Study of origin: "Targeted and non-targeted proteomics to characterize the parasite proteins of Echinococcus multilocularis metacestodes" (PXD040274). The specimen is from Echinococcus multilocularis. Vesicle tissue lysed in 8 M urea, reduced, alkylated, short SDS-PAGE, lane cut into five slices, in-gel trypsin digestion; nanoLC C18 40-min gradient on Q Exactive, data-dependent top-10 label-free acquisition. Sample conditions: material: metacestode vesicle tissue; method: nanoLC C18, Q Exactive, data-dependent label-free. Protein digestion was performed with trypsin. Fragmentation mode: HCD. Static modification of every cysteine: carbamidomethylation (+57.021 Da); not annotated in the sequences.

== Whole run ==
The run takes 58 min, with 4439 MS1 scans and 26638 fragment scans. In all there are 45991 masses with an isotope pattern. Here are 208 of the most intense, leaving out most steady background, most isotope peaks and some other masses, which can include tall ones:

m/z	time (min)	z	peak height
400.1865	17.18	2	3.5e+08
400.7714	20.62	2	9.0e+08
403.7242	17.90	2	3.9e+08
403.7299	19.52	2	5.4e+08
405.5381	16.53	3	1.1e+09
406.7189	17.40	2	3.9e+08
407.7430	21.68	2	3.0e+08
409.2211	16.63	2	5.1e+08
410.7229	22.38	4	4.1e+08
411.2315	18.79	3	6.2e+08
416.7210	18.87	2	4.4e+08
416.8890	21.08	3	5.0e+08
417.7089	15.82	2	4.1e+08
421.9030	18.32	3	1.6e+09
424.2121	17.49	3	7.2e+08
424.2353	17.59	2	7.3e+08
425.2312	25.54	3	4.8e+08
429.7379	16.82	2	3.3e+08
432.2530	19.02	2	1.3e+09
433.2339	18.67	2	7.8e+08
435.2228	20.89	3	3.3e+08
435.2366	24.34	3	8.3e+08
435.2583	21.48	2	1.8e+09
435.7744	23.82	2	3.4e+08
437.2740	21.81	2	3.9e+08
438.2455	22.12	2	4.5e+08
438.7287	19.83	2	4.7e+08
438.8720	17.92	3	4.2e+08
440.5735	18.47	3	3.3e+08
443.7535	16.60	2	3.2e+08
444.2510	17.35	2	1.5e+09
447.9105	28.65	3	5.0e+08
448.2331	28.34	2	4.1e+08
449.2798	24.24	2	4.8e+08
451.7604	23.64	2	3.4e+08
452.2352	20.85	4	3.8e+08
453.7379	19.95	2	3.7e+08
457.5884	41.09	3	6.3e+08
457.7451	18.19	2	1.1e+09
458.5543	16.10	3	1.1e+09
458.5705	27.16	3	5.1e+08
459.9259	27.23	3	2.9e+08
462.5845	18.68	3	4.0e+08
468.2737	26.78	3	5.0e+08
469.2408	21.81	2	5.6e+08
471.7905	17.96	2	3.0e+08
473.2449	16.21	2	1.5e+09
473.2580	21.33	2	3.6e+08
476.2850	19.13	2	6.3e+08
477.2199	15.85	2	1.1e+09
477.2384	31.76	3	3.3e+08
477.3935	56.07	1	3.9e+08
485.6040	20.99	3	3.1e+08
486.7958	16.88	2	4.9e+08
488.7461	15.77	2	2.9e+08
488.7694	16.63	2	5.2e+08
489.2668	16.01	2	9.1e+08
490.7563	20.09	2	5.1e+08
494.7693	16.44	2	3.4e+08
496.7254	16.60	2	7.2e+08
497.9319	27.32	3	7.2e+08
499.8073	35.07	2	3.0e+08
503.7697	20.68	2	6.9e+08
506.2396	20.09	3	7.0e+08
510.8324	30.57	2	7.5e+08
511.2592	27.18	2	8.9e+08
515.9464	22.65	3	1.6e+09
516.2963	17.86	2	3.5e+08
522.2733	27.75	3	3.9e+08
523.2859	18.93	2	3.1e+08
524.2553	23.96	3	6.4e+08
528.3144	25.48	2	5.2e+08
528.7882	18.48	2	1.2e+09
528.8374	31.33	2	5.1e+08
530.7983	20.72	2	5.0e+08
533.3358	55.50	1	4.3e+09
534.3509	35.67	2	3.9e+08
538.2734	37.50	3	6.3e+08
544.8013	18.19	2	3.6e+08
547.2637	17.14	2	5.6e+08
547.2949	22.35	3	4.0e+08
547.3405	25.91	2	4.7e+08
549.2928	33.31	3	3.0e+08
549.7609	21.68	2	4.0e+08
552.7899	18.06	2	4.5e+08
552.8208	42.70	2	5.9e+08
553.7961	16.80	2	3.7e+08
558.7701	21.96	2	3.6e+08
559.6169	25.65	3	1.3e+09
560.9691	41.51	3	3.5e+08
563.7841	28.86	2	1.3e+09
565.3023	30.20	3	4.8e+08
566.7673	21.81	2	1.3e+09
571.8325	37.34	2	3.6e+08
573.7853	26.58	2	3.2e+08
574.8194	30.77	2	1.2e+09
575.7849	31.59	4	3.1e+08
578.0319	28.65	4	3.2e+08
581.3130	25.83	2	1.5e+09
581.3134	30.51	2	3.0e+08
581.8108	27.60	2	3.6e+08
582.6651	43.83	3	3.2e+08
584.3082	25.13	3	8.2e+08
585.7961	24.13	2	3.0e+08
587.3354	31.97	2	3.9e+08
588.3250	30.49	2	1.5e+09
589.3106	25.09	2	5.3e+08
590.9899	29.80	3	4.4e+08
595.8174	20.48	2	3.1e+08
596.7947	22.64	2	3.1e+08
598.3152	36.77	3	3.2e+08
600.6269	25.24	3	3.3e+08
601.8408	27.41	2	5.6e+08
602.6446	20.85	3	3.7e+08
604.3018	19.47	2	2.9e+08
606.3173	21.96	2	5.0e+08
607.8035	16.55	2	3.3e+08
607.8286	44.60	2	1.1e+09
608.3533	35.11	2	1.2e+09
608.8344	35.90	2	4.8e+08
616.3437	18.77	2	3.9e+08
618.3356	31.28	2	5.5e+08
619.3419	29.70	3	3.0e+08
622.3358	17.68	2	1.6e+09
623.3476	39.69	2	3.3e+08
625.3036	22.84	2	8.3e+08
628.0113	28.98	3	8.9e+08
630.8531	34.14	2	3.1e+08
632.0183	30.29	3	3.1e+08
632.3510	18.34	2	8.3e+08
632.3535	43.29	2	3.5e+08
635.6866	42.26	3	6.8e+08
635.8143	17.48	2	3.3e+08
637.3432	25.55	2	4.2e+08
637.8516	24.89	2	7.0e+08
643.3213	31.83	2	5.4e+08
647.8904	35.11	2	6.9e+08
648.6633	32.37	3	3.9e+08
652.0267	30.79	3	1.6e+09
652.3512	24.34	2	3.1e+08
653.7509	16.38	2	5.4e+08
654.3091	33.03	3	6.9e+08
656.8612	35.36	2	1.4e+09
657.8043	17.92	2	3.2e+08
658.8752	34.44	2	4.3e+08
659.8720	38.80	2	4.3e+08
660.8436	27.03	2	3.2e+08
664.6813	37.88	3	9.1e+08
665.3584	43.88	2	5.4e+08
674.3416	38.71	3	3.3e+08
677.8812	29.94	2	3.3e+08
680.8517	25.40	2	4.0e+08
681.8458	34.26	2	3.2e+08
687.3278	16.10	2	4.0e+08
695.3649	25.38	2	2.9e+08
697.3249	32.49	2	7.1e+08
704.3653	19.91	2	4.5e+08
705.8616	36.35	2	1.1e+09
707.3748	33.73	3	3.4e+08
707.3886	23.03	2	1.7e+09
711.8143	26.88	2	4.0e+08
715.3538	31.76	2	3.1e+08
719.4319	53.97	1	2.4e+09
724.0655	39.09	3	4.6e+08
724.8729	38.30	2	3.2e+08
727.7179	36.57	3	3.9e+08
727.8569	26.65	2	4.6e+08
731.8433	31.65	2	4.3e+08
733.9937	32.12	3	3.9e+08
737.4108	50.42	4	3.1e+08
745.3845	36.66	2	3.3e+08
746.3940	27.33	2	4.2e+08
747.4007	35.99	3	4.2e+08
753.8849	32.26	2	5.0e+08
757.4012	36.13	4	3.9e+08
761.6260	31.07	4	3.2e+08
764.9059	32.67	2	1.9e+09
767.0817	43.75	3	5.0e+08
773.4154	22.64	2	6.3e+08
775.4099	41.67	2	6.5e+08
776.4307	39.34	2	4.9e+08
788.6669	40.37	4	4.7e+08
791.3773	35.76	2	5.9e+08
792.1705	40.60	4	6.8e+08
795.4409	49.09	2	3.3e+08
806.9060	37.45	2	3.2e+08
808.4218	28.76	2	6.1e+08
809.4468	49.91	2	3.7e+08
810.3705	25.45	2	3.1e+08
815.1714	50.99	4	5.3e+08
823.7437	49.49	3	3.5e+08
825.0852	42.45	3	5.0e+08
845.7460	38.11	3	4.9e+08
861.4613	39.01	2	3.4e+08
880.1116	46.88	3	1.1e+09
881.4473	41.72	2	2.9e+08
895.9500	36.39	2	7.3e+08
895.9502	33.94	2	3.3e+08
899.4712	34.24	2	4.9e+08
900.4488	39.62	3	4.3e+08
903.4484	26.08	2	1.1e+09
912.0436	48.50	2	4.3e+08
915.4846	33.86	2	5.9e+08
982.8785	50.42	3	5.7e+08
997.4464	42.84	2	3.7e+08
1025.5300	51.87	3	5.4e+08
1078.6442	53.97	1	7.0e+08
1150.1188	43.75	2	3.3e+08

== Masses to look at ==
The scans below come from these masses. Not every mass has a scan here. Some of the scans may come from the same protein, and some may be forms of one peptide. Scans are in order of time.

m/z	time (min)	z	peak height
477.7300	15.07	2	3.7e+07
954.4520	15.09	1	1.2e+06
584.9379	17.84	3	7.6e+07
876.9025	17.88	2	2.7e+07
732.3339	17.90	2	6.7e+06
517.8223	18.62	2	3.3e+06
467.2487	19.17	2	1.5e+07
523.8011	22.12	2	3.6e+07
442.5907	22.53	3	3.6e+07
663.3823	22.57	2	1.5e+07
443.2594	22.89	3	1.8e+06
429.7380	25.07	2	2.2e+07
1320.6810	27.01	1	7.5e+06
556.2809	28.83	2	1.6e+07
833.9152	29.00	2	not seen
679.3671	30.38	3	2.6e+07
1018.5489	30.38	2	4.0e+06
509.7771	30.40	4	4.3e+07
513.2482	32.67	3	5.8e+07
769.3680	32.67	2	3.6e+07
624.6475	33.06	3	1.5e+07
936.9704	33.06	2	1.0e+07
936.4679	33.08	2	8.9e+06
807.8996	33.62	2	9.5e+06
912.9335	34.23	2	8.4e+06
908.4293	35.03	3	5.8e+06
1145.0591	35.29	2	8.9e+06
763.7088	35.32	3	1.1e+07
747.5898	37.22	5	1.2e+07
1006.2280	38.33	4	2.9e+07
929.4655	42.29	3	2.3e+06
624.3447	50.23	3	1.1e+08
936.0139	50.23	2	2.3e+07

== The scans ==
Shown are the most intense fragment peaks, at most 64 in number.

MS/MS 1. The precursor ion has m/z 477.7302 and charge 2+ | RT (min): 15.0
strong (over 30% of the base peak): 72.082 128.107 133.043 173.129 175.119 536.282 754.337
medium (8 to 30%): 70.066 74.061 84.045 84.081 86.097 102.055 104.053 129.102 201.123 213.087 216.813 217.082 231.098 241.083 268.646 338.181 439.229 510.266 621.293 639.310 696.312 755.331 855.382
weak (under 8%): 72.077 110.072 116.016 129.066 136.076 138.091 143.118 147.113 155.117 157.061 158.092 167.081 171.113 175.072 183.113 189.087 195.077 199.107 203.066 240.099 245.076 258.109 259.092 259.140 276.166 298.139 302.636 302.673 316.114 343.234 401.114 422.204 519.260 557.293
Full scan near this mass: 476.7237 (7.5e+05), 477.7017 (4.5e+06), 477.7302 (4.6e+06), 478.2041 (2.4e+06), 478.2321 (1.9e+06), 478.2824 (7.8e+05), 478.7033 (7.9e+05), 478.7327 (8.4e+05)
Putative peptide: VTDEAYTR
Est. probability: 0.99
Fragment annotation: 72.082 immonium V, 173.129 a2, 754.337 y6, 175.119 y1, 639.310 y5, 510.266 y4, 201.123 b2, 439.229 y3, 855.382 y7, 84.045 immonium E-H2O, 74.061 immonium T, 102.055 immonium E, 621.293 y5-H2O, 217.082 TD internal, 136.076 immonium Y, 183.113 b2-H2O, 245.076 DE internal, 259.140 y2-NH3, 158.092 y1-NH3, 189.087 TD-CO internal, 316.114 DEA internal, 298.139 b3-H2O, 422.204 y3-NH3, 276.166 y2

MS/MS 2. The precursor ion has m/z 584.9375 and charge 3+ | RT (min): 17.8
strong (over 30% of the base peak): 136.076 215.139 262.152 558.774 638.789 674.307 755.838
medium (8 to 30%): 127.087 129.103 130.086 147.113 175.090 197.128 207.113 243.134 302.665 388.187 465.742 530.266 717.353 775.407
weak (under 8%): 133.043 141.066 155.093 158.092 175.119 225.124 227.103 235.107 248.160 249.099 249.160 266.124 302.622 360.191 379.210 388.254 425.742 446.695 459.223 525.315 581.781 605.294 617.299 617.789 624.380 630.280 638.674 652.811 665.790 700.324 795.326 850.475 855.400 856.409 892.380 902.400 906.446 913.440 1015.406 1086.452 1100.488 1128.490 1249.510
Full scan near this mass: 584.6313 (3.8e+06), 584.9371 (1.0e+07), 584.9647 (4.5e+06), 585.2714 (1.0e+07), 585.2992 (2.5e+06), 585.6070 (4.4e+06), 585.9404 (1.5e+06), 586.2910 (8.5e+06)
Putative peptide: ELYACGEGRPGTAESR
Est. probability: 0.99
Fragment annotation: 136.076 immonium Y, 638.789 y12^2, 674.307 y13^2, 215.139 a2, 755.838 y14^2, 558.774 y11^2, 262.152 y2, 717.353 y7, 465.742 y9^2, 388.187 b3-H2O, 243.134 b2, 207.113 YA-CO internal, 530.266 y10^2, 175.119 y1, 133.043 immonium C(cam), 630.280 y12-NH3^2, 225.124 b2-H2O, 700.324 y7-NH3, 158.092 y1-NH3, 665.790 y13-NH3^2, 459.223 b4-H2O, 235.107 YA internal

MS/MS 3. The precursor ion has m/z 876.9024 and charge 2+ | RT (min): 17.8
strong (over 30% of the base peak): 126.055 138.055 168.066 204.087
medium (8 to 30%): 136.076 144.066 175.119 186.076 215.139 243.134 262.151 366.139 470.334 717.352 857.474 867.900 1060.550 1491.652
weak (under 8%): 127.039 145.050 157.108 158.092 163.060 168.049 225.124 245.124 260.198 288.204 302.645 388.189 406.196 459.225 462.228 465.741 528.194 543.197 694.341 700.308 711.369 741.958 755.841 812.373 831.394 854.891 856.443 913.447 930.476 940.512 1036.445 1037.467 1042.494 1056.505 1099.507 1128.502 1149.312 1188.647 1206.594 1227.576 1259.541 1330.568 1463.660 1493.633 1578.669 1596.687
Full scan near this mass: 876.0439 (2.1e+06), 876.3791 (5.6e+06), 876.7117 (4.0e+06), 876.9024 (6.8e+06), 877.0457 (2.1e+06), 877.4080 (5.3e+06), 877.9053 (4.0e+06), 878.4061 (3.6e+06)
The same neutral mass as scan 2, in a different charge state and at about the same time. The peaks in common include that scan's b2, y1, y2, y7, y9^2 and y14^2.
Putative peptide: ELYACGEGRPGTAESR
Est. probability: 0.99
Fragment annotation: 262.151 y2, 717.352 y7, 867.900 p-H2O^2, 136.076 immonium Y, 1491.652 b14, 175.119 y1, 243.134 b2, 215.139 a2, 1330.568 y13-NH3, 1259.541 y12-NH3, 1099.507 y11-NH3, 465.741 y9^2, 1036.445 b9, 388.189 b3-H2O, 406.196 b3, 930.476 y9, 812.373 y15^2, 1578.669 b15, 913.447 y9-NH3, 1463.660 a14, 245.124 y2-NH3, 755.841 y14^2, 1493.633 y14-NH3, 459.225 b4-H2O, 225.124 b2-H2O, 158.092 y1-NH3, 462.228 y4, 1042.494 y10-NH3, 157.108 y1-H2O

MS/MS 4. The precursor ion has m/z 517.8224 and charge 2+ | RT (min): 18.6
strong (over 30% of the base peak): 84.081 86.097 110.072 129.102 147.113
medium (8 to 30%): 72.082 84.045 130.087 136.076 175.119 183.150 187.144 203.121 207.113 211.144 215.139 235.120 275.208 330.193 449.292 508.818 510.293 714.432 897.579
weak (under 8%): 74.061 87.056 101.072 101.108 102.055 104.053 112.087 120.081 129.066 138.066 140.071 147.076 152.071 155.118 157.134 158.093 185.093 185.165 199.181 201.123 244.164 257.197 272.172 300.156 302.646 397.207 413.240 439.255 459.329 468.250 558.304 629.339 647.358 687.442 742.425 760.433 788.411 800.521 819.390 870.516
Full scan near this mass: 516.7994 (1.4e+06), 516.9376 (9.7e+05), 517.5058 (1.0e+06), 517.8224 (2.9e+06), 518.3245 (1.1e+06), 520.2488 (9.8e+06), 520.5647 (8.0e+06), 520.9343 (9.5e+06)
Putative peptide: HPLIDAIKK
Est. probability: 0.99
Fragment annotation: 110.072 immonium H, 129.102 y1-H2O, 86.097 immonium L/I, 84.081 immonium K-NH3, 147.113 y1, 235.120 b2, 130.087 y1-NH3, 508.818 p-H2O^2, 330.193 b3-H2O, 275.208 y2, 183.150 PL-CO internal, 897.579 y8, 510.293 PLIDA internal, 211.144 PL internal, 449.292 y8^2, 687.442 y6, 742.425 b7-H2O, 629.339 b6-H2O, 647.358 b6, 800.521 y7, 300.156 IDA internal, 413.240 LIDA internal, 760.433 b7, 439.255 PLID internal, 870.516 b8-H2O, 459.329 y4, 558.304 b5-H2O, 257.197 y2-H2O, 101.108 immonium K

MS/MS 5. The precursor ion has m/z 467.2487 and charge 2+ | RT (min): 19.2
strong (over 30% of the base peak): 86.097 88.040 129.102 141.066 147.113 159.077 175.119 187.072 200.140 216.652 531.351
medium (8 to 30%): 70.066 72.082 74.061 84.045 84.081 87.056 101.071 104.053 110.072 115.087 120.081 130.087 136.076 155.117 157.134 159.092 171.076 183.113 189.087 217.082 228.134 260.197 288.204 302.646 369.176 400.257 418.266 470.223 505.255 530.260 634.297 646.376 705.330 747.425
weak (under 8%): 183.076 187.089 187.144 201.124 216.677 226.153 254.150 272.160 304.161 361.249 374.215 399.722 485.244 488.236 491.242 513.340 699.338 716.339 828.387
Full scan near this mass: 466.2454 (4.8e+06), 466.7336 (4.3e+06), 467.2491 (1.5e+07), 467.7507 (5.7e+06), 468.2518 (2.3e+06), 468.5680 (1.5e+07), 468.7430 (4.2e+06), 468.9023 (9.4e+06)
Putative peptide: ADTDLGTIK
Est. probability: 0.99
Fragment annotation: 86.097 immonium L/I, 159.077 a2, 147.113 y1, 187.072 b2, 531.351 y5, 88.040 immonium D, 129.102 y1-H2O, 418.266 y4, 74.061 immonium T, 84.081 immonium K-NH3, 130.087 y1-NH3, 646.376 y6, 747.425 y7, 260.197 y2, 400.257 y4-H2O, 201.124 y4-NH3^2, 254.150 LGT-H2O internal, 272.160 LGT internal, 361.249 y3, 513.340 y5-H2O, 374.215 y7^2

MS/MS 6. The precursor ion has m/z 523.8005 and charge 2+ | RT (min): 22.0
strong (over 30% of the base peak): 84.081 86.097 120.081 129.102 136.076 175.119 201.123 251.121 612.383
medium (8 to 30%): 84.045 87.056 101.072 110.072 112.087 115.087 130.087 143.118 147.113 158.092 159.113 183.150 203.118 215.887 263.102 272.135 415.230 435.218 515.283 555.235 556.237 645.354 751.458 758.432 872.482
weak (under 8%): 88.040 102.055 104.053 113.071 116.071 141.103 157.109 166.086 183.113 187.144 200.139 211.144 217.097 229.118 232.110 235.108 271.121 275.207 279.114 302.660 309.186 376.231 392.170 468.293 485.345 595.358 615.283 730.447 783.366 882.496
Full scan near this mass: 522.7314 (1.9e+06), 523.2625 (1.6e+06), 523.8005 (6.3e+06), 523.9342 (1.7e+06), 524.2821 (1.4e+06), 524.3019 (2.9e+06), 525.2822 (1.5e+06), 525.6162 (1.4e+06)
Putative peptide: FMRPIINR
Est. probability: 0.99
Fragment annotation: 120.081 immonium F, 86.097 immonium L/I, 612.383 y5, 175.119 y1, 251.121 a2, 112.087 immonium R-NH3, 435.218 b3, 515.283 p-NH3^2, 272.135 y2-NH3, 645.354 b5, 87.056 immonium N, 751.458 y6-NH3, 872.482 b7, 183.150 PI-CO internal, 158.092 y1-NH3, 758.432 b6, 730.447 a6, 211.144 PI internal, 104.053 immonium M, 376.231 y6-NH3^2, 279.114 b2, 882.496 y7-NH3, 595.358 y5-NH3, 157.109 y1-H2O

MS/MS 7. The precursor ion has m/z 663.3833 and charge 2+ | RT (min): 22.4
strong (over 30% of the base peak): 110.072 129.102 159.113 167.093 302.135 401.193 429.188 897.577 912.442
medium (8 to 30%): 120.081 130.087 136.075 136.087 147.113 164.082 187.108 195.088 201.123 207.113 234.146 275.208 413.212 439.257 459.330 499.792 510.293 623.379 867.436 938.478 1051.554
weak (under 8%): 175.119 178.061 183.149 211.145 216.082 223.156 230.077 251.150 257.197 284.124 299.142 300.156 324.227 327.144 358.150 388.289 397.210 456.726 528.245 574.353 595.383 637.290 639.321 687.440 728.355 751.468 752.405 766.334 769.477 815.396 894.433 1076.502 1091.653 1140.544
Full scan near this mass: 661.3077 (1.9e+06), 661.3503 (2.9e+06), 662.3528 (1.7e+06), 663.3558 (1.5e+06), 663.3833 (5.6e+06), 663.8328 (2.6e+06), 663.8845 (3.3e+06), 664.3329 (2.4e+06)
Relative to scan 4, the neutral mass is about 291.12 Da heavier. Recurring here: that scan's y1, y2, y4, y6 and y8. Moved by the same mass: that scan's b6 to 938.478 (b9 here), b7 to 1051.554 (b10 here), y7 to 1091.653 (y10 here).
Putative peptide: AYGHPLIDAIKK
Est. probability: 0.99
Fragment annotation: 129.102 y1-H2O, 110.072 immonium H, 897.577 y8, 401.193 a4, 429.188 b4, 147.113 y1, 510.293 PLIDA internal, 136.075 immonium Y, 275.208 y2, 938.478 b9, 130.087 y1-NH3, 623.379 PLIDAI internal, 207.113 a2, 439.257 PLID internal, 459.330 y4, 1051.554 b10, 867.436 b8, 300.156 IDA internal, 324.227 PLI internal, 257.197 y2-H2O, 687.440 y6, 358.150 YGH internal, 574.353 y5, 752.405 b7, 639.321 b6, 1091.653 y10, 388.289 y3
Probable second peptide in the scan: SVDLPSSIDHEK [z=2] - 187.108 b2, 302.135 b3, 413.212 y3, 528.245 y4, 728.355 y6, 912.442 y8

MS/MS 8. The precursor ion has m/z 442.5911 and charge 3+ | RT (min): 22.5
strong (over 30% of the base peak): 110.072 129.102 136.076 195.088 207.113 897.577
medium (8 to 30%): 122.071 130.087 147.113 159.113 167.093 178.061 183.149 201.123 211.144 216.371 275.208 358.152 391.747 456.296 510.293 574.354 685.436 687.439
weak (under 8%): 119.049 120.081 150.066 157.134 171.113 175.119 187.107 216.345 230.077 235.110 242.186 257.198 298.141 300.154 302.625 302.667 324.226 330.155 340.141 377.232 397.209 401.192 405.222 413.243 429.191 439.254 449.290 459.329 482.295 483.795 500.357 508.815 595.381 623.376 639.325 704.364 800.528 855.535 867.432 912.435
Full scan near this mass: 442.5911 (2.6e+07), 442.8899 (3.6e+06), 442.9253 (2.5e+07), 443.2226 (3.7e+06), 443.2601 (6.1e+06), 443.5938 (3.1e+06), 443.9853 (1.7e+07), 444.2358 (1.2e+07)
The same neutral mass as scan 7, at another charge and at about the same time. Recurring here: that scan's b6, b8, y1, y2, y4, y5, y6 and y8.
Putative peptide: AYGHPLIDAIKK
Est. probability: 0.99
Fragment annotation: 136.076 immonium Y, 129.102 y1-H2O, 195.088 GH internal, 110.072 immonium H, 207.113 a2, 897.577 y8, 167.093 GH-CO internal, 358.152 YGH internal, 510.293 PLIDA internal, 275.208 y2, 147.113 y1, 574.354 y5, 130.087 y1-NH3, 183.149 PL-CO internal, 211.144 PL internal, 687.439 y6, 439.254 PLID internal, 623.376 PLIDAI internal, 459.329 y4, 300.154 IDA internal, 867.432 b8, 449.290 y8^2, 401.192 a4, 800.528 y7, 639.325 b6, 324.226 PLI internal, 235.110 b2, 257.198 y2-H2O, 405.222 GHPL internal, 429.191 b4, 242.186 IK internal, 508.815 y9-H2O^2

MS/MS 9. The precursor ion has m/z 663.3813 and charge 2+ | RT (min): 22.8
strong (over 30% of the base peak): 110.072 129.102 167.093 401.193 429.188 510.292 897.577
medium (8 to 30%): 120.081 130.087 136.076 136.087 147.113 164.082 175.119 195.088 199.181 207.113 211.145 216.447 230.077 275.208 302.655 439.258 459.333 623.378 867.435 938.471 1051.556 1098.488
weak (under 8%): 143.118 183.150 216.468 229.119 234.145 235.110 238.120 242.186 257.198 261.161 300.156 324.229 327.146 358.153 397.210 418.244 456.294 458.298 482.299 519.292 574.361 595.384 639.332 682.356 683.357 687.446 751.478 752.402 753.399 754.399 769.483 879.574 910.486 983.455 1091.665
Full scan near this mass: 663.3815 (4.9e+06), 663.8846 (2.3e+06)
The same neutral mass as scan 8, in a different charge state and at about the same time. Shared peaks include that scan's b6, b8, y1, y2, y4, y5, y6 and y8.
Putative peptide: AYGHPLIDAIKK
Est. probability: 0.99
Fragment annotation: 129.102 y1-H2O, 897.577 y8, 110.072 immonium H, 401.193 a4, 429.188 b4, 510.292 PLIDA internal, 275.208 y2, 147.113 y1, 938.471 b9, 207.113 a2, 136.076 immonium Y, 623.378 PLIDAI internal, 130.087 y1-NH3, 439.258 PLID internal, 1051.556 b10, 459.333 y4, 867.435 b8, 574.361 y5, 324.229 PLI internal, 257.198 y2-H2O, 1091.665 y10, 358.153 YGH internal, 235.110 b2, 639.332 b6, 300.156 IDA internal, 752.402 b7, 687.446 y6, 879.574 y8-H2O

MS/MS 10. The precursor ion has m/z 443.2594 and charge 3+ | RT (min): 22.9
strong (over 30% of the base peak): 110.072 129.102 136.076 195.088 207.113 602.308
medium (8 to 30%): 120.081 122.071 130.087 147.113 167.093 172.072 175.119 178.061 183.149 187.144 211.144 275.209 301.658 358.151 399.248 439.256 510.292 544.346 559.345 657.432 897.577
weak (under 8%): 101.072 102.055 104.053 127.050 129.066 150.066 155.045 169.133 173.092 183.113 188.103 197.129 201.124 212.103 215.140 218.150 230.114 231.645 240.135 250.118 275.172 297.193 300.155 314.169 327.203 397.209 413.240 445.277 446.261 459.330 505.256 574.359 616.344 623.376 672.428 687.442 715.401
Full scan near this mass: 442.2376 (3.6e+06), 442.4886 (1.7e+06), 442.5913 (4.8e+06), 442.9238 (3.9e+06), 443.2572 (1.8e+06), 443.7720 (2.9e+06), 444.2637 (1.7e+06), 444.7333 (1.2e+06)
Putative peptide: AYGHPLIDAIKK with an M+2 precursor
Est. probability: 0.99
Fragment annotation: 136.076 immonium Y, 129.102 y1-H2O, 110.072 immonium H, 207.113 a2, 147.113 y1, 897.577 y8, 130.087 y1-NH3, 358.151 YGH internal, 510.292 PLIDA internal, 275.209 y2, 439.256 PLID internal, 300.155 IDA internal, 459.330 y4, 574.359 y5, 687.442 y6, 623.376 PLIDAI internal, 413.240 LIDA internal

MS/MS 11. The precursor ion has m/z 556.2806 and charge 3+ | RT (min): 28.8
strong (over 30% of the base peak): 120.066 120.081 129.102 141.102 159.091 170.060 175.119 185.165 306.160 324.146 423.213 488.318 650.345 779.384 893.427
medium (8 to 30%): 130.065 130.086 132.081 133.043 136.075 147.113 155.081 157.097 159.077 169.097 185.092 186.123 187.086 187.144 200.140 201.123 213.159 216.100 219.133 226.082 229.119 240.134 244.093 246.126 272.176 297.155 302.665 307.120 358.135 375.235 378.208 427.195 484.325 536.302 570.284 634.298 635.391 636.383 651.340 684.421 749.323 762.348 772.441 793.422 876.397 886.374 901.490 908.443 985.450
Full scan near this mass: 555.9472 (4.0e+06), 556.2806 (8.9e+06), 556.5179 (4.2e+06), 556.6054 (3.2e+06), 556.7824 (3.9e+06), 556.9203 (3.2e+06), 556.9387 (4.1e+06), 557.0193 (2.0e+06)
Putative peptide: KETSGDFEHFLVTR with an M+1 precursor
Est. probability: 0.90
Fragment annotation: 120.081 immonium F, 175.119 y1, 488.318 y4, 635.391 y5, 772.441 y6, 375.235 y3, 240.134 b2-H2O, 901.490 y7

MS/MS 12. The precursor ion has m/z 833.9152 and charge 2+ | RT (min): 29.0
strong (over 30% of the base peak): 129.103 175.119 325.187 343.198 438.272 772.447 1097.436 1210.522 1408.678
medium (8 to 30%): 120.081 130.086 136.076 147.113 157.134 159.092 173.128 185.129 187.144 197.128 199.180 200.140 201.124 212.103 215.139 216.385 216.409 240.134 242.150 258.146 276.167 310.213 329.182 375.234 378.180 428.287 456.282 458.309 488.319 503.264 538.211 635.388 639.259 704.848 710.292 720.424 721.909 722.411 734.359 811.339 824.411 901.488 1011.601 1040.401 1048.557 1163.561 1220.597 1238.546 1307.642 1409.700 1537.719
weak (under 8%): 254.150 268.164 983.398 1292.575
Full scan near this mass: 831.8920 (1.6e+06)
Putative peptide: KETSGDFEHFLVTR with an M+1 precursor
Est. probability: 0.99
Fragment annotation: 772.447 y6, 175.119 y1, 1408.678 y12, 1048.557 y8, 240.134 b2-H2O, 1307.642 y11, 635.388 y5, 1220.597 y10, 704.848 y12^2, 276.167 y2, 488.319 y4, 901.488 y7, 824.411 p-H2O^2, 258.146 b2, 375.234 y3, 1537.719 y13, 120.081 immonium F

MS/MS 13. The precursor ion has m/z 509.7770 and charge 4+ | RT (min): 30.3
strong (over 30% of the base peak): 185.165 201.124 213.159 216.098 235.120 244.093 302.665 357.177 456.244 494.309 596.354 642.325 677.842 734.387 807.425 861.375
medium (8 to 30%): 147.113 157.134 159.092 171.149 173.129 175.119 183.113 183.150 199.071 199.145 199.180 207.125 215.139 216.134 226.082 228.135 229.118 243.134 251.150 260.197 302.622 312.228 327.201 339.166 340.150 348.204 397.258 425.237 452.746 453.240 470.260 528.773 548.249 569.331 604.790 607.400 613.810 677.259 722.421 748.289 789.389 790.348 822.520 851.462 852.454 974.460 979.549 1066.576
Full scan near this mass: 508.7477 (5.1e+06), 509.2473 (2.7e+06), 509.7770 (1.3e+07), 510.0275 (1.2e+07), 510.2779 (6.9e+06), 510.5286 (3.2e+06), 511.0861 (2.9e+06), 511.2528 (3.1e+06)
Putative peptide: VLNEIIAGCSKEDIPHLK
Est. probability: 0.99
Fragment annotation: 494.309 y4, 185.165 a2, 677.842 y12^2, 357.177 LNE internal, 456.244 b4, 642.325 y11^2, 734.387 y13^2, 213.159 b2, 260.197 y2, 607.400 y5, 851.462 y7, 397.258 y3, 327.201 b3, 147.113 y1, 1066.576 y9, 470.260 LNEI internal, 613.810 y10^2, 348.204 IPH internal, 722.421 y6, 339.166 LNE-H2O internal, 979.549 y8, 569.331 b5

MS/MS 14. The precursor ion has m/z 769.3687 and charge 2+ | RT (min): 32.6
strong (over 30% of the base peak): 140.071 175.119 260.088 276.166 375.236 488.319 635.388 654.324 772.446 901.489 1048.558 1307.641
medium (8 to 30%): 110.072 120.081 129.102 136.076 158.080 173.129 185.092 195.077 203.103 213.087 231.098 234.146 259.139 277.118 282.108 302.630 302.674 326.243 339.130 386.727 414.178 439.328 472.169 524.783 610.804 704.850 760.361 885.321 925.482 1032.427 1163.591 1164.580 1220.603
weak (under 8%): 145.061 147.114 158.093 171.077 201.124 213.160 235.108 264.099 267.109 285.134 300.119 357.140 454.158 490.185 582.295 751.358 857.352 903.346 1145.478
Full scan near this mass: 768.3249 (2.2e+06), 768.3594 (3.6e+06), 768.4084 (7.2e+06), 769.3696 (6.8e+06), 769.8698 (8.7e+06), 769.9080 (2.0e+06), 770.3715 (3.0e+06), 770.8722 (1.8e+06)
Putative peptide: ETSGDFEHFLVTR
Est. probability: 0.99
Fragment annotation: 772.446 y6, 635.388 y5, 488.319 y4, 901.489 y7, 175.119 y1, 1048.558 y8, 276.166 y2, 1307.641 y11, 260.088 SGD internal, 654.324 y11^2, 375.236 y3, 472.169 b5-H2O, 760.361 p-H2O^2, 120.081 immonium F, 110.072 immonium H, 386.727 y6^2, 1220.603 y10, 213.087 b2-H2O, 524.783 y8^2, 203.103 a2, 610.804 y10^2, 173.129 VT-CO internal, 259.139 y2-NH3, 1163.591 y9, 231.098 b2, 704.850 y12^2, 277.118 FE internal, 414.178 FEH internal, 201.124 VT internal, 357.140 b4-H2O, 300.119 b3-H2O, 582.295 y9^2, 285.134 HF internal, 267.109 EH internal, 903.346 b8, 158.093 y1-NH3, 213.160 LV internal, 145.061 SG internal

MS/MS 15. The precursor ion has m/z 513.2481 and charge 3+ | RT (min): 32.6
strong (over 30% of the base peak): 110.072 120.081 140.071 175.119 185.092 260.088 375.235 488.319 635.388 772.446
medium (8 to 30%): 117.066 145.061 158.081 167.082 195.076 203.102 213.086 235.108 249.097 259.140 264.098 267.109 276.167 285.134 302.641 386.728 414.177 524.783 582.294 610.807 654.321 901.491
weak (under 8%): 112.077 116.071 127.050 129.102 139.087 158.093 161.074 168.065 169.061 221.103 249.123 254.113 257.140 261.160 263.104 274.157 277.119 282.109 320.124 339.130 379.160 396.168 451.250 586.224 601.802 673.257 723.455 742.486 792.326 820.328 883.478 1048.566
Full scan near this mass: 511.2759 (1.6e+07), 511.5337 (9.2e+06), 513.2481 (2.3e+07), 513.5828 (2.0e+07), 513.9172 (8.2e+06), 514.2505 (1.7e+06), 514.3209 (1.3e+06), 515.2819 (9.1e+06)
Same neutral mass as scan 14, at another charge and at about the same time. Shared peaks include that scan's y6, y6^2, y7, y8, y8^2, y9^2, y10^2 and y11^2.
Putative peptide: ETSGDFEHFLVTR
Est. probability: 0.99
Fragment annotation: 635.388 y5, 772.446 y6, 120.081 immonium F, 488.319 y4, 110.072 immonium H, 375.235 y3, 175.119 y1, 260.088 SGD internal, 386.728 y6^2, 276.167 y2, 901.491 y7, 145.061 SG internal, 213.086 b2-H2O, 610.807 y10^2, 235.108 DF-CO internal, 414.177 FEH internal, 203.102 a2, 285.134 HF internal, 259.140 y2-NH3, 654.321 y11^2, 117.066 SG-CO internal, 249.097 EH-H2O internal, 582.294 y9^2, 524.783 y8^2, 267.109 EH internal, 249.123 FE-CO internal, 263.104 DF internal, 277.119 FE internal, 257.140 HF-CO internal, 1048.566 y8, 261.160 FL internal, 396.168 FEH-H2O internal, 320.124 GDF internal, 158.093 y1-NH3, 451.250 y7^2, 883.478 y7-H2O, 127.050 SG-H2O internal, 601.802 y10-H2O^2

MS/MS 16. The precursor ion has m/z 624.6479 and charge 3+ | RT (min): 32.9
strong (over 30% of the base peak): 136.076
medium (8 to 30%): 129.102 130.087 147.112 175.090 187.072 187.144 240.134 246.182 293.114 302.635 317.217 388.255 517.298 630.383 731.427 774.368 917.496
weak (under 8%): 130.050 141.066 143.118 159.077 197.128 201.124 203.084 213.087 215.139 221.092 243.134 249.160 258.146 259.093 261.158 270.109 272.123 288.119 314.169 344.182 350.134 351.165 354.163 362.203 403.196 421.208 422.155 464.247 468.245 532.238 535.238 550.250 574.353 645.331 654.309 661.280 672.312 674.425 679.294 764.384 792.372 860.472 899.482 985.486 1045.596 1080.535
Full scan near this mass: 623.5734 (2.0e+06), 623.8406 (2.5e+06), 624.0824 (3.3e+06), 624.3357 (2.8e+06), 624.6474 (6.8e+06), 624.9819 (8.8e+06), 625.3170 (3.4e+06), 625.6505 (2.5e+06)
Putative peptide: EKYEELYGETLEAAVK
Est. probability: 0.99
Fragment annotation: 136.076 immonium Y, 129.102 y1-H2O, 517.298 y5, 917.496 y9, 731.427 y7, 147.112 y1, 187.144 TL-CO internal, 630.383 y6, 388.255 y4, 774.368 b6-H2O, 187.072 GE internal, 240.134 b2-H2O, 317.217 y3, 293.114 YE internal, 246.182 y2, 130.087 y1-NH3, 215.139 TL internal, 792.372 b6, 422.155 YEE internal, 899.482 y9-H2O, 272.123 EAA internal, 661.280 b5-H2O, 403.196 b3-H2O, 243.134 EL internal, 259.093 EE internal, 679.294 b5, 550.250 b4, 258.146 b2, 535.238 YEEL internal, 159.077 GE-CO internal, 221.092 YG internal, 270.109 GET-H2O internal, 314.169 LEA internal, 860.472 y8, 288.119 GET internal, 197.128 TL-H2O internal, 421.208 b3, 532.238 b4-H2O, 350.134 YGE internal, 764.384 a6, 344.182 ETL internal

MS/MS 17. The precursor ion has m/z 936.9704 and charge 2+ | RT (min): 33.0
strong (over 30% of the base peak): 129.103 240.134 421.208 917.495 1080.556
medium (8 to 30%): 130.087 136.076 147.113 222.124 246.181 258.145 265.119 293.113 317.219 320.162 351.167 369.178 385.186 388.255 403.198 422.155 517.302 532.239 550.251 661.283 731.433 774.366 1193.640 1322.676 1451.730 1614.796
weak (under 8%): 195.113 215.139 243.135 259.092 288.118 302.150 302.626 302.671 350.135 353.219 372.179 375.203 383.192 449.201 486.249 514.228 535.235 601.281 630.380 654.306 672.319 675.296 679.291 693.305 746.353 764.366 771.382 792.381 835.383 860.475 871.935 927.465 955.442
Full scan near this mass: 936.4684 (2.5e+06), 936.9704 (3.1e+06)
Putative peptide: EKYEELYGETLEAAVK with an M+1 precursor
Est. probability: 0.99
Fragment annotation: 129.103 y1-H2O, 240.134 b2-H2O, 1080.556 y10, 917.495 y9, 421.208 b3, 136.076 immonium Y, 388.255 y4, 147.113 y1, 1193.640 y11, 258.145 b2, 293.113 YE internal, 422.155 YEE internal, 403.198 b3-H2O, 246.181 y2, 130.087 y1-NH3, 317.219 y3, 1322.676 y12, 517.302 y5, 731.433 y7, 532.239 b4-H2O, 1614.796 y14, 550.251 b4, 265.119 YE-CO internal, 1451.730 y13, 774.366 b6-H2O, 661.283 b5-H2O, 630.380 y6, 679.291 b5, 792.381 b6, 860.475 y8, 259.092 EE internal, 215.139 TL internal, 955.442 b7, 372.179 EEL internal, 927.465 p-H2O^2, 243.135 EL internal, 350.135 YGE internal, 288.118 GET internal

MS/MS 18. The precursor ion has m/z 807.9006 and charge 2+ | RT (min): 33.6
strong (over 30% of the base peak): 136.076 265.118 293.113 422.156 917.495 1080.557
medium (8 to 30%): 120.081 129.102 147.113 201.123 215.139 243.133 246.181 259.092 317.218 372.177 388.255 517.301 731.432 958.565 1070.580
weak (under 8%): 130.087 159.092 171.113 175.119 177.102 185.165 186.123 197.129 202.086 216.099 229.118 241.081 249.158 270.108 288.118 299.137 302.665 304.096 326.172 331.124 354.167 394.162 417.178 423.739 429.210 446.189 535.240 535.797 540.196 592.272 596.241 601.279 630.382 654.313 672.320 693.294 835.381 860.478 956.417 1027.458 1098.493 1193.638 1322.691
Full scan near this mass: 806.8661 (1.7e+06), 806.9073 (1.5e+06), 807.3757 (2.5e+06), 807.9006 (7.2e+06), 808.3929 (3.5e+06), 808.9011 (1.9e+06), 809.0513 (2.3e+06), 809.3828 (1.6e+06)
Relative to scan 16, the neutral mass is about 257.14 Da lighter. Recurring here: that scan's y2, y3, y4, y5, y6, y7, y8 and y9. Shifted by that mass: that scan's b4 to 293.113 (b2 here), b5 to 422.156 (b3 here), b6 to 535.240 (b4 here).
Putative peptide: YEELYGETLEAAVK
Est. probability: 0.99
Fragment annotation: 136.076 immonium Y, 293.113 b2, 265.118 a2, 422.156 b3, 917.495 y9, 1080.557 y10, 129.102 y1-H2O, 388.255 y4, 215.139 TL internal, 147.113 y1, 259.092 EE internal, 731.432 y7, 243.133 EL internal, 317.218 y3, 372.177 EEL internal, 517.301 y5, 246.181 y2, 1098.493 b9, 535.240 b4, 197.129 TL-H2O internal, 1193.638 y11, 130.087 y1-NH3, 354.167 EEL-H2O internal, 630.382 y6, 288.118 GET internal, 860.478 y8, 171.113 AV internal, 1322.691 y12, 241.081 EE-H2O internal, 270.108 GET-H2O internal, 394.162 a3

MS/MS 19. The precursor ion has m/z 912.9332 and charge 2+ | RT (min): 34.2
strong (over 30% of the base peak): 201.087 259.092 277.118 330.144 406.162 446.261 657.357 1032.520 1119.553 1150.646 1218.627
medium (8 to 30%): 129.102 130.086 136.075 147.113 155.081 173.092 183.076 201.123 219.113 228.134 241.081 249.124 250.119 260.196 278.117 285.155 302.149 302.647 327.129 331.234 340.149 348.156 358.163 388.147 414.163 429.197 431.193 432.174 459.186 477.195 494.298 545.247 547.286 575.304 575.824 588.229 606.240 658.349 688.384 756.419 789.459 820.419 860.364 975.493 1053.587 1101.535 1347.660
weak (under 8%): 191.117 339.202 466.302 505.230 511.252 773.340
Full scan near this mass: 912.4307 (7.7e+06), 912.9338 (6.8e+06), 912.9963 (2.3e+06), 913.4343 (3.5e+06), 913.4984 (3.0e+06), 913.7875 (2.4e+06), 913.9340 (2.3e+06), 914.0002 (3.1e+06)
Putative peptide: EAFEEVSGGETLEDAIK with an M+1 precursor
Est. probability: 0.99
Fragment annotation: 1119.553 y11, 277.118 FE internal, 406.162 FEE internal, 201.087 b2, 1032.520 y10, 259.092 EE internal, 1218.627 y12, 446.261 y4, 330.144 b3-H2O, 348.156 b3, 147.113 y1, 331.234 y3, 477.195 b4, 173.092 a2, 249.124 FE-CO internal, 575.304 y5, 129.102 y1-H2O, 459.186 b4-H2O, 975.493 y9, 1347.660 y13, 241.081 EE-H2O internal, 606.240 b5, 183.076 b2-H2O, 219.113 AF internal, 358.163 EEV internal, 588.229 b5-H2O, 130.086 y1-NH3, 340.149 EEV-H2O internal, 260.196 y2, 688.384 y6, 1101.535 y11-H2O, 429.197 LEDA internal, 505.230 FEEV internal, 191.117 AF-CO internal

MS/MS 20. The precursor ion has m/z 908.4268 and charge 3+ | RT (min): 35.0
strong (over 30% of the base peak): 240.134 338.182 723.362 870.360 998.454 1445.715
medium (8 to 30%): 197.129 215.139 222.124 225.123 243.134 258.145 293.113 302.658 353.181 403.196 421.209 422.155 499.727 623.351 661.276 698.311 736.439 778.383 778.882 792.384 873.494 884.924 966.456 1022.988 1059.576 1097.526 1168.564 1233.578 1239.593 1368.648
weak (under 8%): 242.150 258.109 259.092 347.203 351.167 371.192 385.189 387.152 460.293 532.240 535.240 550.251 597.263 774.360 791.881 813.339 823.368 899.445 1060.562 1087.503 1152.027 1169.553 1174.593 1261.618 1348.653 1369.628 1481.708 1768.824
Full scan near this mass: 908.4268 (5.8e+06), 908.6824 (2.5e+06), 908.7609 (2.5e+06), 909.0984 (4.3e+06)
Against scan 16, this peptide measures about 851.34 Da heavier. The peaks in common include scan 16's b2, b3, b4 and b6. Moved by the same mass: that scan's y1 to 998.454 (y9 here), y2 to 1097.526 (y10 here), y3 to 1168.564 (y11 here), y4 to 1239.593 (y12 here), y5 to 1368.648 (y13 here).
Putative peptide: EKYEELYGETLEAAVKGDTSGDYR
Est. probability: 0.99
Fragment annotation: 338.182 y2, 870.360 y8, 240.134 b2-H2O, 998.454 y9, 698.311 y6, 966.456 y18^2, 421.209 b3, 1168.564 y11, 884.924 y17^2, 215.139 TL internal, 1097.526 y10, 1239.593 y12, 1368.648 y13, 197.129 TL-H2O internal, 1022.988 y19^2, 1233.578 y22^2, 422.155 YEE internal, 293.113 YE internal, 258.145 b2, 792.384 b6, 661.276 b5-H2O, 403.196 b3-H2O, 499.727 y9^2, 242.150 AAV internal, 532.240 b4-H2O, 774.360 b6-H2O, 550.251 b4, 1087.503 y20^2, 535.240 YEEL internal, 259.092 EE internal, 1152.027 y21^2, 1768.824 y17, 1481.708 y14, 813.339 y7, 791.881 y15^2, 597.263 y5
Probable second peptide in the scan: ELQPSSDWHIYLTAR [z=2] - 243.134 b2, 347.203 y3, 371.192 b3, 623.351 y5, 736.439 y6, 873.494 y7, 1059.576 y8, 1174.593 y9, 1445.715 y12

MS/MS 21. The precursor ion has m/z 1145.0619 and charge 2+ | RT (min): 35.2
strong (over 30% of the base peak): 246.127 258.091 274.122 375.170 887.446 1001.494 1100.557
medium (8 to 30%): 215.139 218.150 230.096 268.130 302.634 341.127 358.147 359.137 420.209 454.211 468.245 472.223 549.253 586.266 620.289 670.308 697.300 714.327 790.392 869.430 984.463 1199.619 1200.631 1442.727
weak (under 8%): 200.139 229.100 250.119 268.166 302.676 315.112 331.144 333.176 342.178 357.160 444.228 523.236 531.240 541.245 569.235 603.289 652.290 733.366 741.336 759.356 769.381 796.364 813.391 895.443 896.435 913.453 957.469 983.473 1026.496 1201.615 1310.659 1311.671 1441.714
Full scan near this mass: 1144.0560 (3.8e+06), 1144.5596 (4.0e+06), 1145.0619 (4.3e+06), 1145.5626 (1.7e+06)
Putative peptide: CLTPCTLNQVVNPGLAESDAK with an M+2 precursor
Est. probability: 0.95
Fragment annotation: 887.446 y9, 375.170 b3, 246.127 a2, 1001.494 y10, 274.122 b2, 258.091 PC internal, 1100.557 y11, 620.289 y6, 359.137 TPC internal, 420.209 y4, 218.150 y2, 341.127 TPC-H2O internal, 549.253 y5, 1200.631 y12 iso1, 714.327 PCTLNQ internal, 869.430 y9-H2O, 468.245 PGLAE internal, 1199.619 y12, 586.266 PCTLN internal, 230.096 PC-CO internal, 454.211 b4-H2O, 215.139 LT internal, 790.392 y8, 984.463 y10-NH3, 472.223 b4, 357.160 b3-H2O, 983.473 y10-H2O, 268.166 PGL internal, 531.240 y5-H2O, 342.178 NQV internal, 333.176 y3, 733.366 y7, 200.139 y2-H2O, 1311.671 y13-NH3 iso1, 1310.659 y13-NH3, 444.228 a4

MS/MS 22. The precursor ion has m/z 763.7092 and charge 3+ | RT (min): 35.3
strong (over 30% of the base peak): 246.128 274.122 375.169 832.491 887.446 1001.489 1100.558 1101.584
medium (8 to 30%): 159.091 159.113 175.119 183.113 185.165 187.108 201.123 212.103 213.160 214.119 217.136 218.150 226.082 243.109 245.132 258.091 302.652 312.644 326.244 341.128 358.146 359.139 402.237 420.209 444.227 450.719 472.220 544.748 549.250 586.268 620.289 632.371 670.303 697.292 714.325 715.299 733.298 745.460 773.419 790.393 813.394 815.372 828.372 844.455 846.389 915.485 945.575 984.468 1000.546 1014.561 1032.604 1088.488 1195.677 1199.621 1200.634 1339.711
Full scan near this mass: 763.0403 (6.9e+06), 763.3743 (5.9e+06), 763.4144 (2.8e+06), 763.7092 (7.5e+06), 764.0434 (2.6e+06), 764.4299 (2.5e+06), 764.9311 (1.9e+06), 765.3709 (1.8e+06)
Putative peptide: CLTPCTLNQVVNPGLAESDAK with an M+2 precursor
Est. probability: 0.99
Fragment annotation: 887.446 y9, 375.169 b3, 246.128 a2, 274.122 b2, 1001.489 y10, 1100.558 y11, 714.325 PCTLNQ internal, 620.289 y6, 218.150 y2, 243.109 NQ internal, 790.393 y8, 444.227 y9^2, 549.250 y5, 420.209 y4, 586.268 PCTLN internal, 341.128 TPC-H2O internal, 359.139 TPC internal, 258.091 PC internal, 733.298 b6, 846.389 b7, 1088.488 b9, 201.123 y2-NH3, 1200.634 y12 iso1, 472.220 b4, 214.119 VN internal, 984.468 y10-NH3, 828.372 b7-H2O, 1199.621 y12, 212.103 NP internal

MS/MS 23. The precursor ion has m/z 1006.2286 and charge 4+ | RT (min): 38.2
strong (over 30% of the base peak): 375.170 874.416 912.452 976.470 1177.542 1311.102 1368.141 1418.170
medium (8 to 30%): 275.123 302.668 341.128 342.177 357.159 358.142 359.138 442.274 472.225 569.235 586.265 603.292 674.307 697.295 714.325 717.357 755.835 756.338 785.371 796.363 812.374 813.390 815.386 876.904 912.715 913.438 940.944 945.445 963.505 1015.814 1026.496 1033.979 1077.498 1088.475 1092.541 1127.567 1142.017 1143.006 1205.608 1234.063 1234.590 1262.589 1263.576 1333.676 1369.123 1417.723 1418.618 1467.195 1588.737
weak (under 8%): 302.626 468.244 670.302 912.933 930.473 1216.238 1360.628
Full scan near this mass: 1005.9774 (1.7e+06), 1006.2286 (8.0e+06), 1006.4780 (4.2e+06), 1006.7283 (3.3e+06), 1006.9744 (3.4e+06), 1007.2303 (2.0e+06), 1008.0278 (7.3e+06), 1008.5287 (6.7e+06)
Putative peptide: CLTPCTLNQVVNPGLAESDAKELYACGEGRPGTAESR with an M+1 precursor
Est. probability: 0.95
Fragment annotation: 375.170 b3, 1311.102 y25^2, 874.416 y25^3, 1177.542 y22^2, 976.470 y18^2, 1368.141 y26^2, 912.452 y9-H2O, 714.325 PCTLNQ internal, 1142.017 y21^2, 1077.498 y20^2, 1262.589 y24^2, 359.138 TPC internal, 472.225 b4, 586.265 PCTLN internal, 342.177 NQV internal, 717.357 y7, 341.128 TPC-H2O internal, 876.904 y16^2, 1033.979 y19^2, 812.374 y15^2, 357.159 b3-H2O, 674.307 y13^2, 940.944 y17^2, 785.371 y22^3, 913.438 y9-NH3, 756.338 y14^2 iso1, 945.445 y27^3, 1234.063 y23^2, 755.835 y14^2, 1467.195 y28^2, 1088.475 b9, 1216.238 y34^3, 930.473 y9, 468.244 PGLAE internal

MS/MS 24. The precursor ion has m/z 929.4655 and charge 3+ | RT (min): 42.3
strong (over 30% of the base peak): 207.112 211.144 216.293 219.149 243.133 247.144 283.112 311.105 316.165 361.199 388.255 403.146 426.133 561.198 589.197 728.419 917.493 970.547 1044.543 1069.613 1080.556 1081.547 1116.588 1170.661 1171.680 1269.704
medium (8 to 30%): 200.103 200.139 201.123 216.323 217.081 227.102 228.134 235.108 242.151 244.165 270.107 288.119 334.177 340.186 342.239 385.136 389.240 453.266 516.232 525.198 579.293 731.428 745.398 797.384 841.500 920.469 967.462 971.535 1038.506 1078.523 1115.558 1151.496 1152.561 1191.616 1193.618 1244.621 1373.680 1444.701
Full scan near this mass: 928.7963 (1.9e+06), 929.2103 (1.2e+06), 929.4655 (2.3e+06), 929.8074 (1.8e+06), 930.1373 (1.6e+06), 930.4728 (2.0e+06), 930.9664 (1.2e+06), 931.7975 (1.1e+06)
Relative to scan 16, this peptide measures about 914.45 Da heavier. The peaks in common include scan 16's y4, y7 and y9.
Putative peptide: ADTDLGTIKEKYEELYGETLEAAVK
Est. probability: 0.90
Fragment annotation: 1080.556 y10, 917.493 y9, 403.146 b4, 388.255 y4, 385.136 b4-H2O, 731.428 y7, 797.384 b14^2, 516.232 b5, 288.119 b3, 270.107 b3-H2O

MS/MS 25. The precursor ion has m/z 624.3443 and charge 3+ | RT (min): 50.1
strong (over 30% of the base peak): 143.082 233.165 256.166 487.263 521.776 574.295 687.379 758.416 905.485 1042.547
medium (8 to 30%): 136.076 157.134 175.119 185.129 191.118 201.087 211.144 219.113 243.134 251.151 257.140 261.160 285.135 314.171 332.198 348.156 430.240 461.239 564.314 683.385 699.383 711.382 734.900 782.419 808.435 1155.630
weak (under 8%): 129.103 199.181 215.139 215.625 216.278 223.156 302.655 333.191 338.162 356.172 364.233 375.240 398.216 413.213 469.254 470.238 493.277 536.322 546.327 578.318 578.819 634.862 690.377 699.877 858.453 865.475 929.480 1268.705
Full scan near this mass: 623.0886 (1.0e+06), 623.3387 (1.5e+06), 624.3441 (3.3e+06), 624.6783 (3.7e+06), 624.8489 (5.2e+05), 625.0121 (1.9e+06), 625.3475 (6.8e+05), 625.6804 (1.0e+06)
Putative peptide: AALFAELLHFAISGPGTR
Est. probability: 0.99
Fragment annotation: 905.485 y9, 1042.547 y10, 758.416 y8, 574.295 y6, 143.082 b2, 256.166 b3, 521.776 y10^2, 687.379 y7, 233.165 LF-CO internal, 487.263 y5, 734.900 y14^2, 348.156 FAE internal, 314.171 AEL internal, 1155.630 y11, 219.113 FA internal, 808.435 y15^2, 201.087 AE internal, 430.240 y4, 461.239 LFAE internal, 285.135 HF internal, 261.160 LF internal, 175.119 y1, 251.151 LH internal, 191.118 FA-CO internal, 157.134 AL-CO internal, 257.140 HF-CO internal, 332.198 ALF internal, 699.383 y13^2, 243.134 EL internal, 185.129 AL internal, 469.254 y5-H2O, 690.377 y13-H2O^2, 413.213 y4-NH3, 470.238 y5-NH3, 634.862 y12^2, 356.172 HFA internal, 398.216 LHF internal, 364.233 LLH internal, 215.139 EL-CO internal, 215.625 y4^2, 223.156 LH-CO internal, 1268.705 y12, 578.819 y11^2 iso1, 333.191 y3, 578.318 y11^2, 493.277 ELLH internal

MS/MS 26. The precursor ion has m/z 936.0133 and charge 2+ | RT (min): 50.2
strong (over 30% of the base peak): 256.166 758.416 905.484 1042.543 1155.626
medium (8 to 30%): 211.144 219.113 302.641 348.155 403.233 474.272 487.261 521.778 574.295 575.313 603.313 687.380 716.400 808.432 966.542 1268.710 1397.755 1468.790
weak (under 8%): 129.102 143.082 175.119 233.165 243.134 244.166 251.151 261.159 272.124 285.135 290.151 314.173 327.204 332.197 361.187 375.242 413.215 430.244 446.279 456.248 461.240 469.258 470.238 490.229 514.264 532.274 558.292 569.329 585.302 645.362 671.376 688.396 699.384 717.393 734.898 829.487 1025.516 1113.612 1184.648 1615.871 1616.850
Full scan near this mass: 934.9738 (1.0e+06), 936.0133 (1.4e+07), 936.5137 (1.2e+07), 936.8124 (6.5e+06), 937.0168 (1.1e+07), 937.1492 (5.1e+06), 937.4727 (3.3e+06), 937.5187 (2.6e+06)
The same neutral mass as scan 25, in a different charge state and at about the same time. Shared peaks include that scan's y9, y10, y10^2, y11, y12, y13^2, y14^2 and y15^2.
Putative peptide: AALFAELLHFAISGPGTR
Est. probability: 0.99
Fragment annotation: 1042.543 y10, 905.484 y9, 1155.626 y11, 758.416 y8, 256.166 b3, 574.295 y6, 603.313 b6, 1268.710 y12, 1397.755 y13, 1468.790 y14, 487.261 y5, 716.400 b7, 687.380 y7, 403.233 b4, 348.155 FAE internal, 521.778 y10^2, 474.272 b5, 219.113 FA internal, 808.432 y15^2, 966.542 b9, 332.197 ALF internal, 143.082 b2, 175.119 y1, 375.242 a4, 461.240 LFAE internal, 430.244 y4, 1113.612 b10, 314.173 AEL internal, 469.258 y5-H2O, 446.279 a5, 1615.871 y15, 233.165 LF-CO internal, 829.487 b8, 699.384 y13^2, 1025.516 y10-NH3, 413.215 y4-NH3, 734.898 y14^2, 1184.648 b11, 470.238 y5-NH3, 261.159 LF internal, 585.302 b6-H2O, 243.134 EL internal, 251.151 LH internal, 285.135 HF internal

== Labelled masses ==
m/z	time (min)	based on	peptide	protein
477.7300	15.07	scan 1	VTDEAYTR	Annexin (A0A068YE52)
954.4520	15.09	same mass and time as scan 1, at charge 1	VTDEAYTR	Annexin (A0A068YE52)
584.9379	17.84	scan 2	ELYACGEGRPGTAESR	Annexin (A0A068YE52)
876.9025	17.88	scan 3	ELYACGEGRPGTAESR	Annexin (A0A068YE52)
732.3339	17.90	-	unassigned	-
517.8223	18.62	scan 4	HPLIDAIKK	Annexin (A0A068YE52)
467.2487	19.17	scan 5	ADTDLGTIK	Annexin (A0A068YE52)
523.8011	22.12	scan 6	FMRPIINR	Annexin (A0A068YE52)
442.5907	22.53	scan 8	AYGHPLIDAIKK	Annexin (A0A068YE52)
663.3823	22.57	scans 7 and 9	AYGHPLIDAIKK	Annexin (A0A068YE52)
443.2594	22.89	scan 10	AYGHPLIDAIKK with an M+2 precursor	Annexin (A0A068YE52)
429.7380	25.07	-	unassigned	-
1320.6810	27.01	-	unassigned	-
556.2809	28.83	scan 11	KETSGDFEHFLVTR with an M+1 precursor	Annexin (A0A068YE52)
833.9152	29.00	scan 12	KETSGDFEHFLVTR with an M+1 precursor	Annexin (A0A068YE52)
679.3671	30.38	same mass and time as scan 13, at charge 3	VLNEIIAGCSKEDIPHLK	Annexin (A0A068YE52)
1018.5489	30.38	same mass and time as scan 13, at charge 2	VLNEIIAGCSKEDIPHLK	Annexin (A0A068YE52)
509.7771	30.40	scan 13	VLNEIIAGCSKEDIPHLK	Annexin (A0A068YE52)
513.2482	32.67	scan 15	ETSGDFEHFLVTR	Annexin (A0A068YE52)
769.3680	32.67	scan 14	ETSGDFEHFLVTR	Annexin (A0A068YE52)
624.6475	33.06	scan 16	EKYEELYGETLEAAVK	Annexin (A0A068YE52)
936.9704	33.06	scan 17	EKYEELYGETLEAAVK with an M+1 precursor	Annexin (A0A068YE52)
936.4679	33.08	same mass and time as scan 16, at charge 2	EKYEELYGETLEAAVK	Annexin (A0A068YE52)
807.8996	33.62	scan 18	YEELYGETLEAAVK	Annexin (A0A068YE52)
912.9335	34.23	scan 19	EAFEEVSGGETLEDAIK with an M+1 precursor	Annexin (A0A068YE52)
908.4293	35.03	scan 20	EKYEELYGETLEAAVKGDTSGDYR	Annexin (A0A068YE52)
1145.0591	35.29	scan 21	CLTPCTLNQVVNPGLAESDAK with an M+2 precursor	Annexin (A0A068YE52)
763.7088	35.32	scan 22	CLTPCTLNQVVNPGLAESDAK with an M+2 precursor	Annexin (A0A068YE52)
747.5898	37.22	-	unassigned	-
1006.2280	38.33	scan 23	CLTPCTLNQVVNPGLAESDAKELYACGEGRPGTAESR with an M+1 precursor	Annexin (A0A068YE52)
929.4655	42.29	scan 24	ADTDLGTIKEKYEELYGETLEAAVK	Annexin (A0A068YE52)
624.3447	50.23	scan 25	AALFAELLHFAISGPGTR	Annexin (A0A068YE52)
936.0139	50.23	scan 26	AALFAELLHFAISGPGTR	Annexin (A0A068YE52)

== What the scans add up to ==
- Scans 1, 2, 3, 4, 5, 6, 7, 8, 9, 10, 11, 12, 13, 14, 15, 16, 17, 18, 19, 20, 21, 22, 23, 24, 25 and 26: 17 peptides of Annexin (EmuJ_000925300, A0A068YE52). These scans cover residues 138-172, 201-245, 252-284, 292-309 and 321-353 of its 363 residues.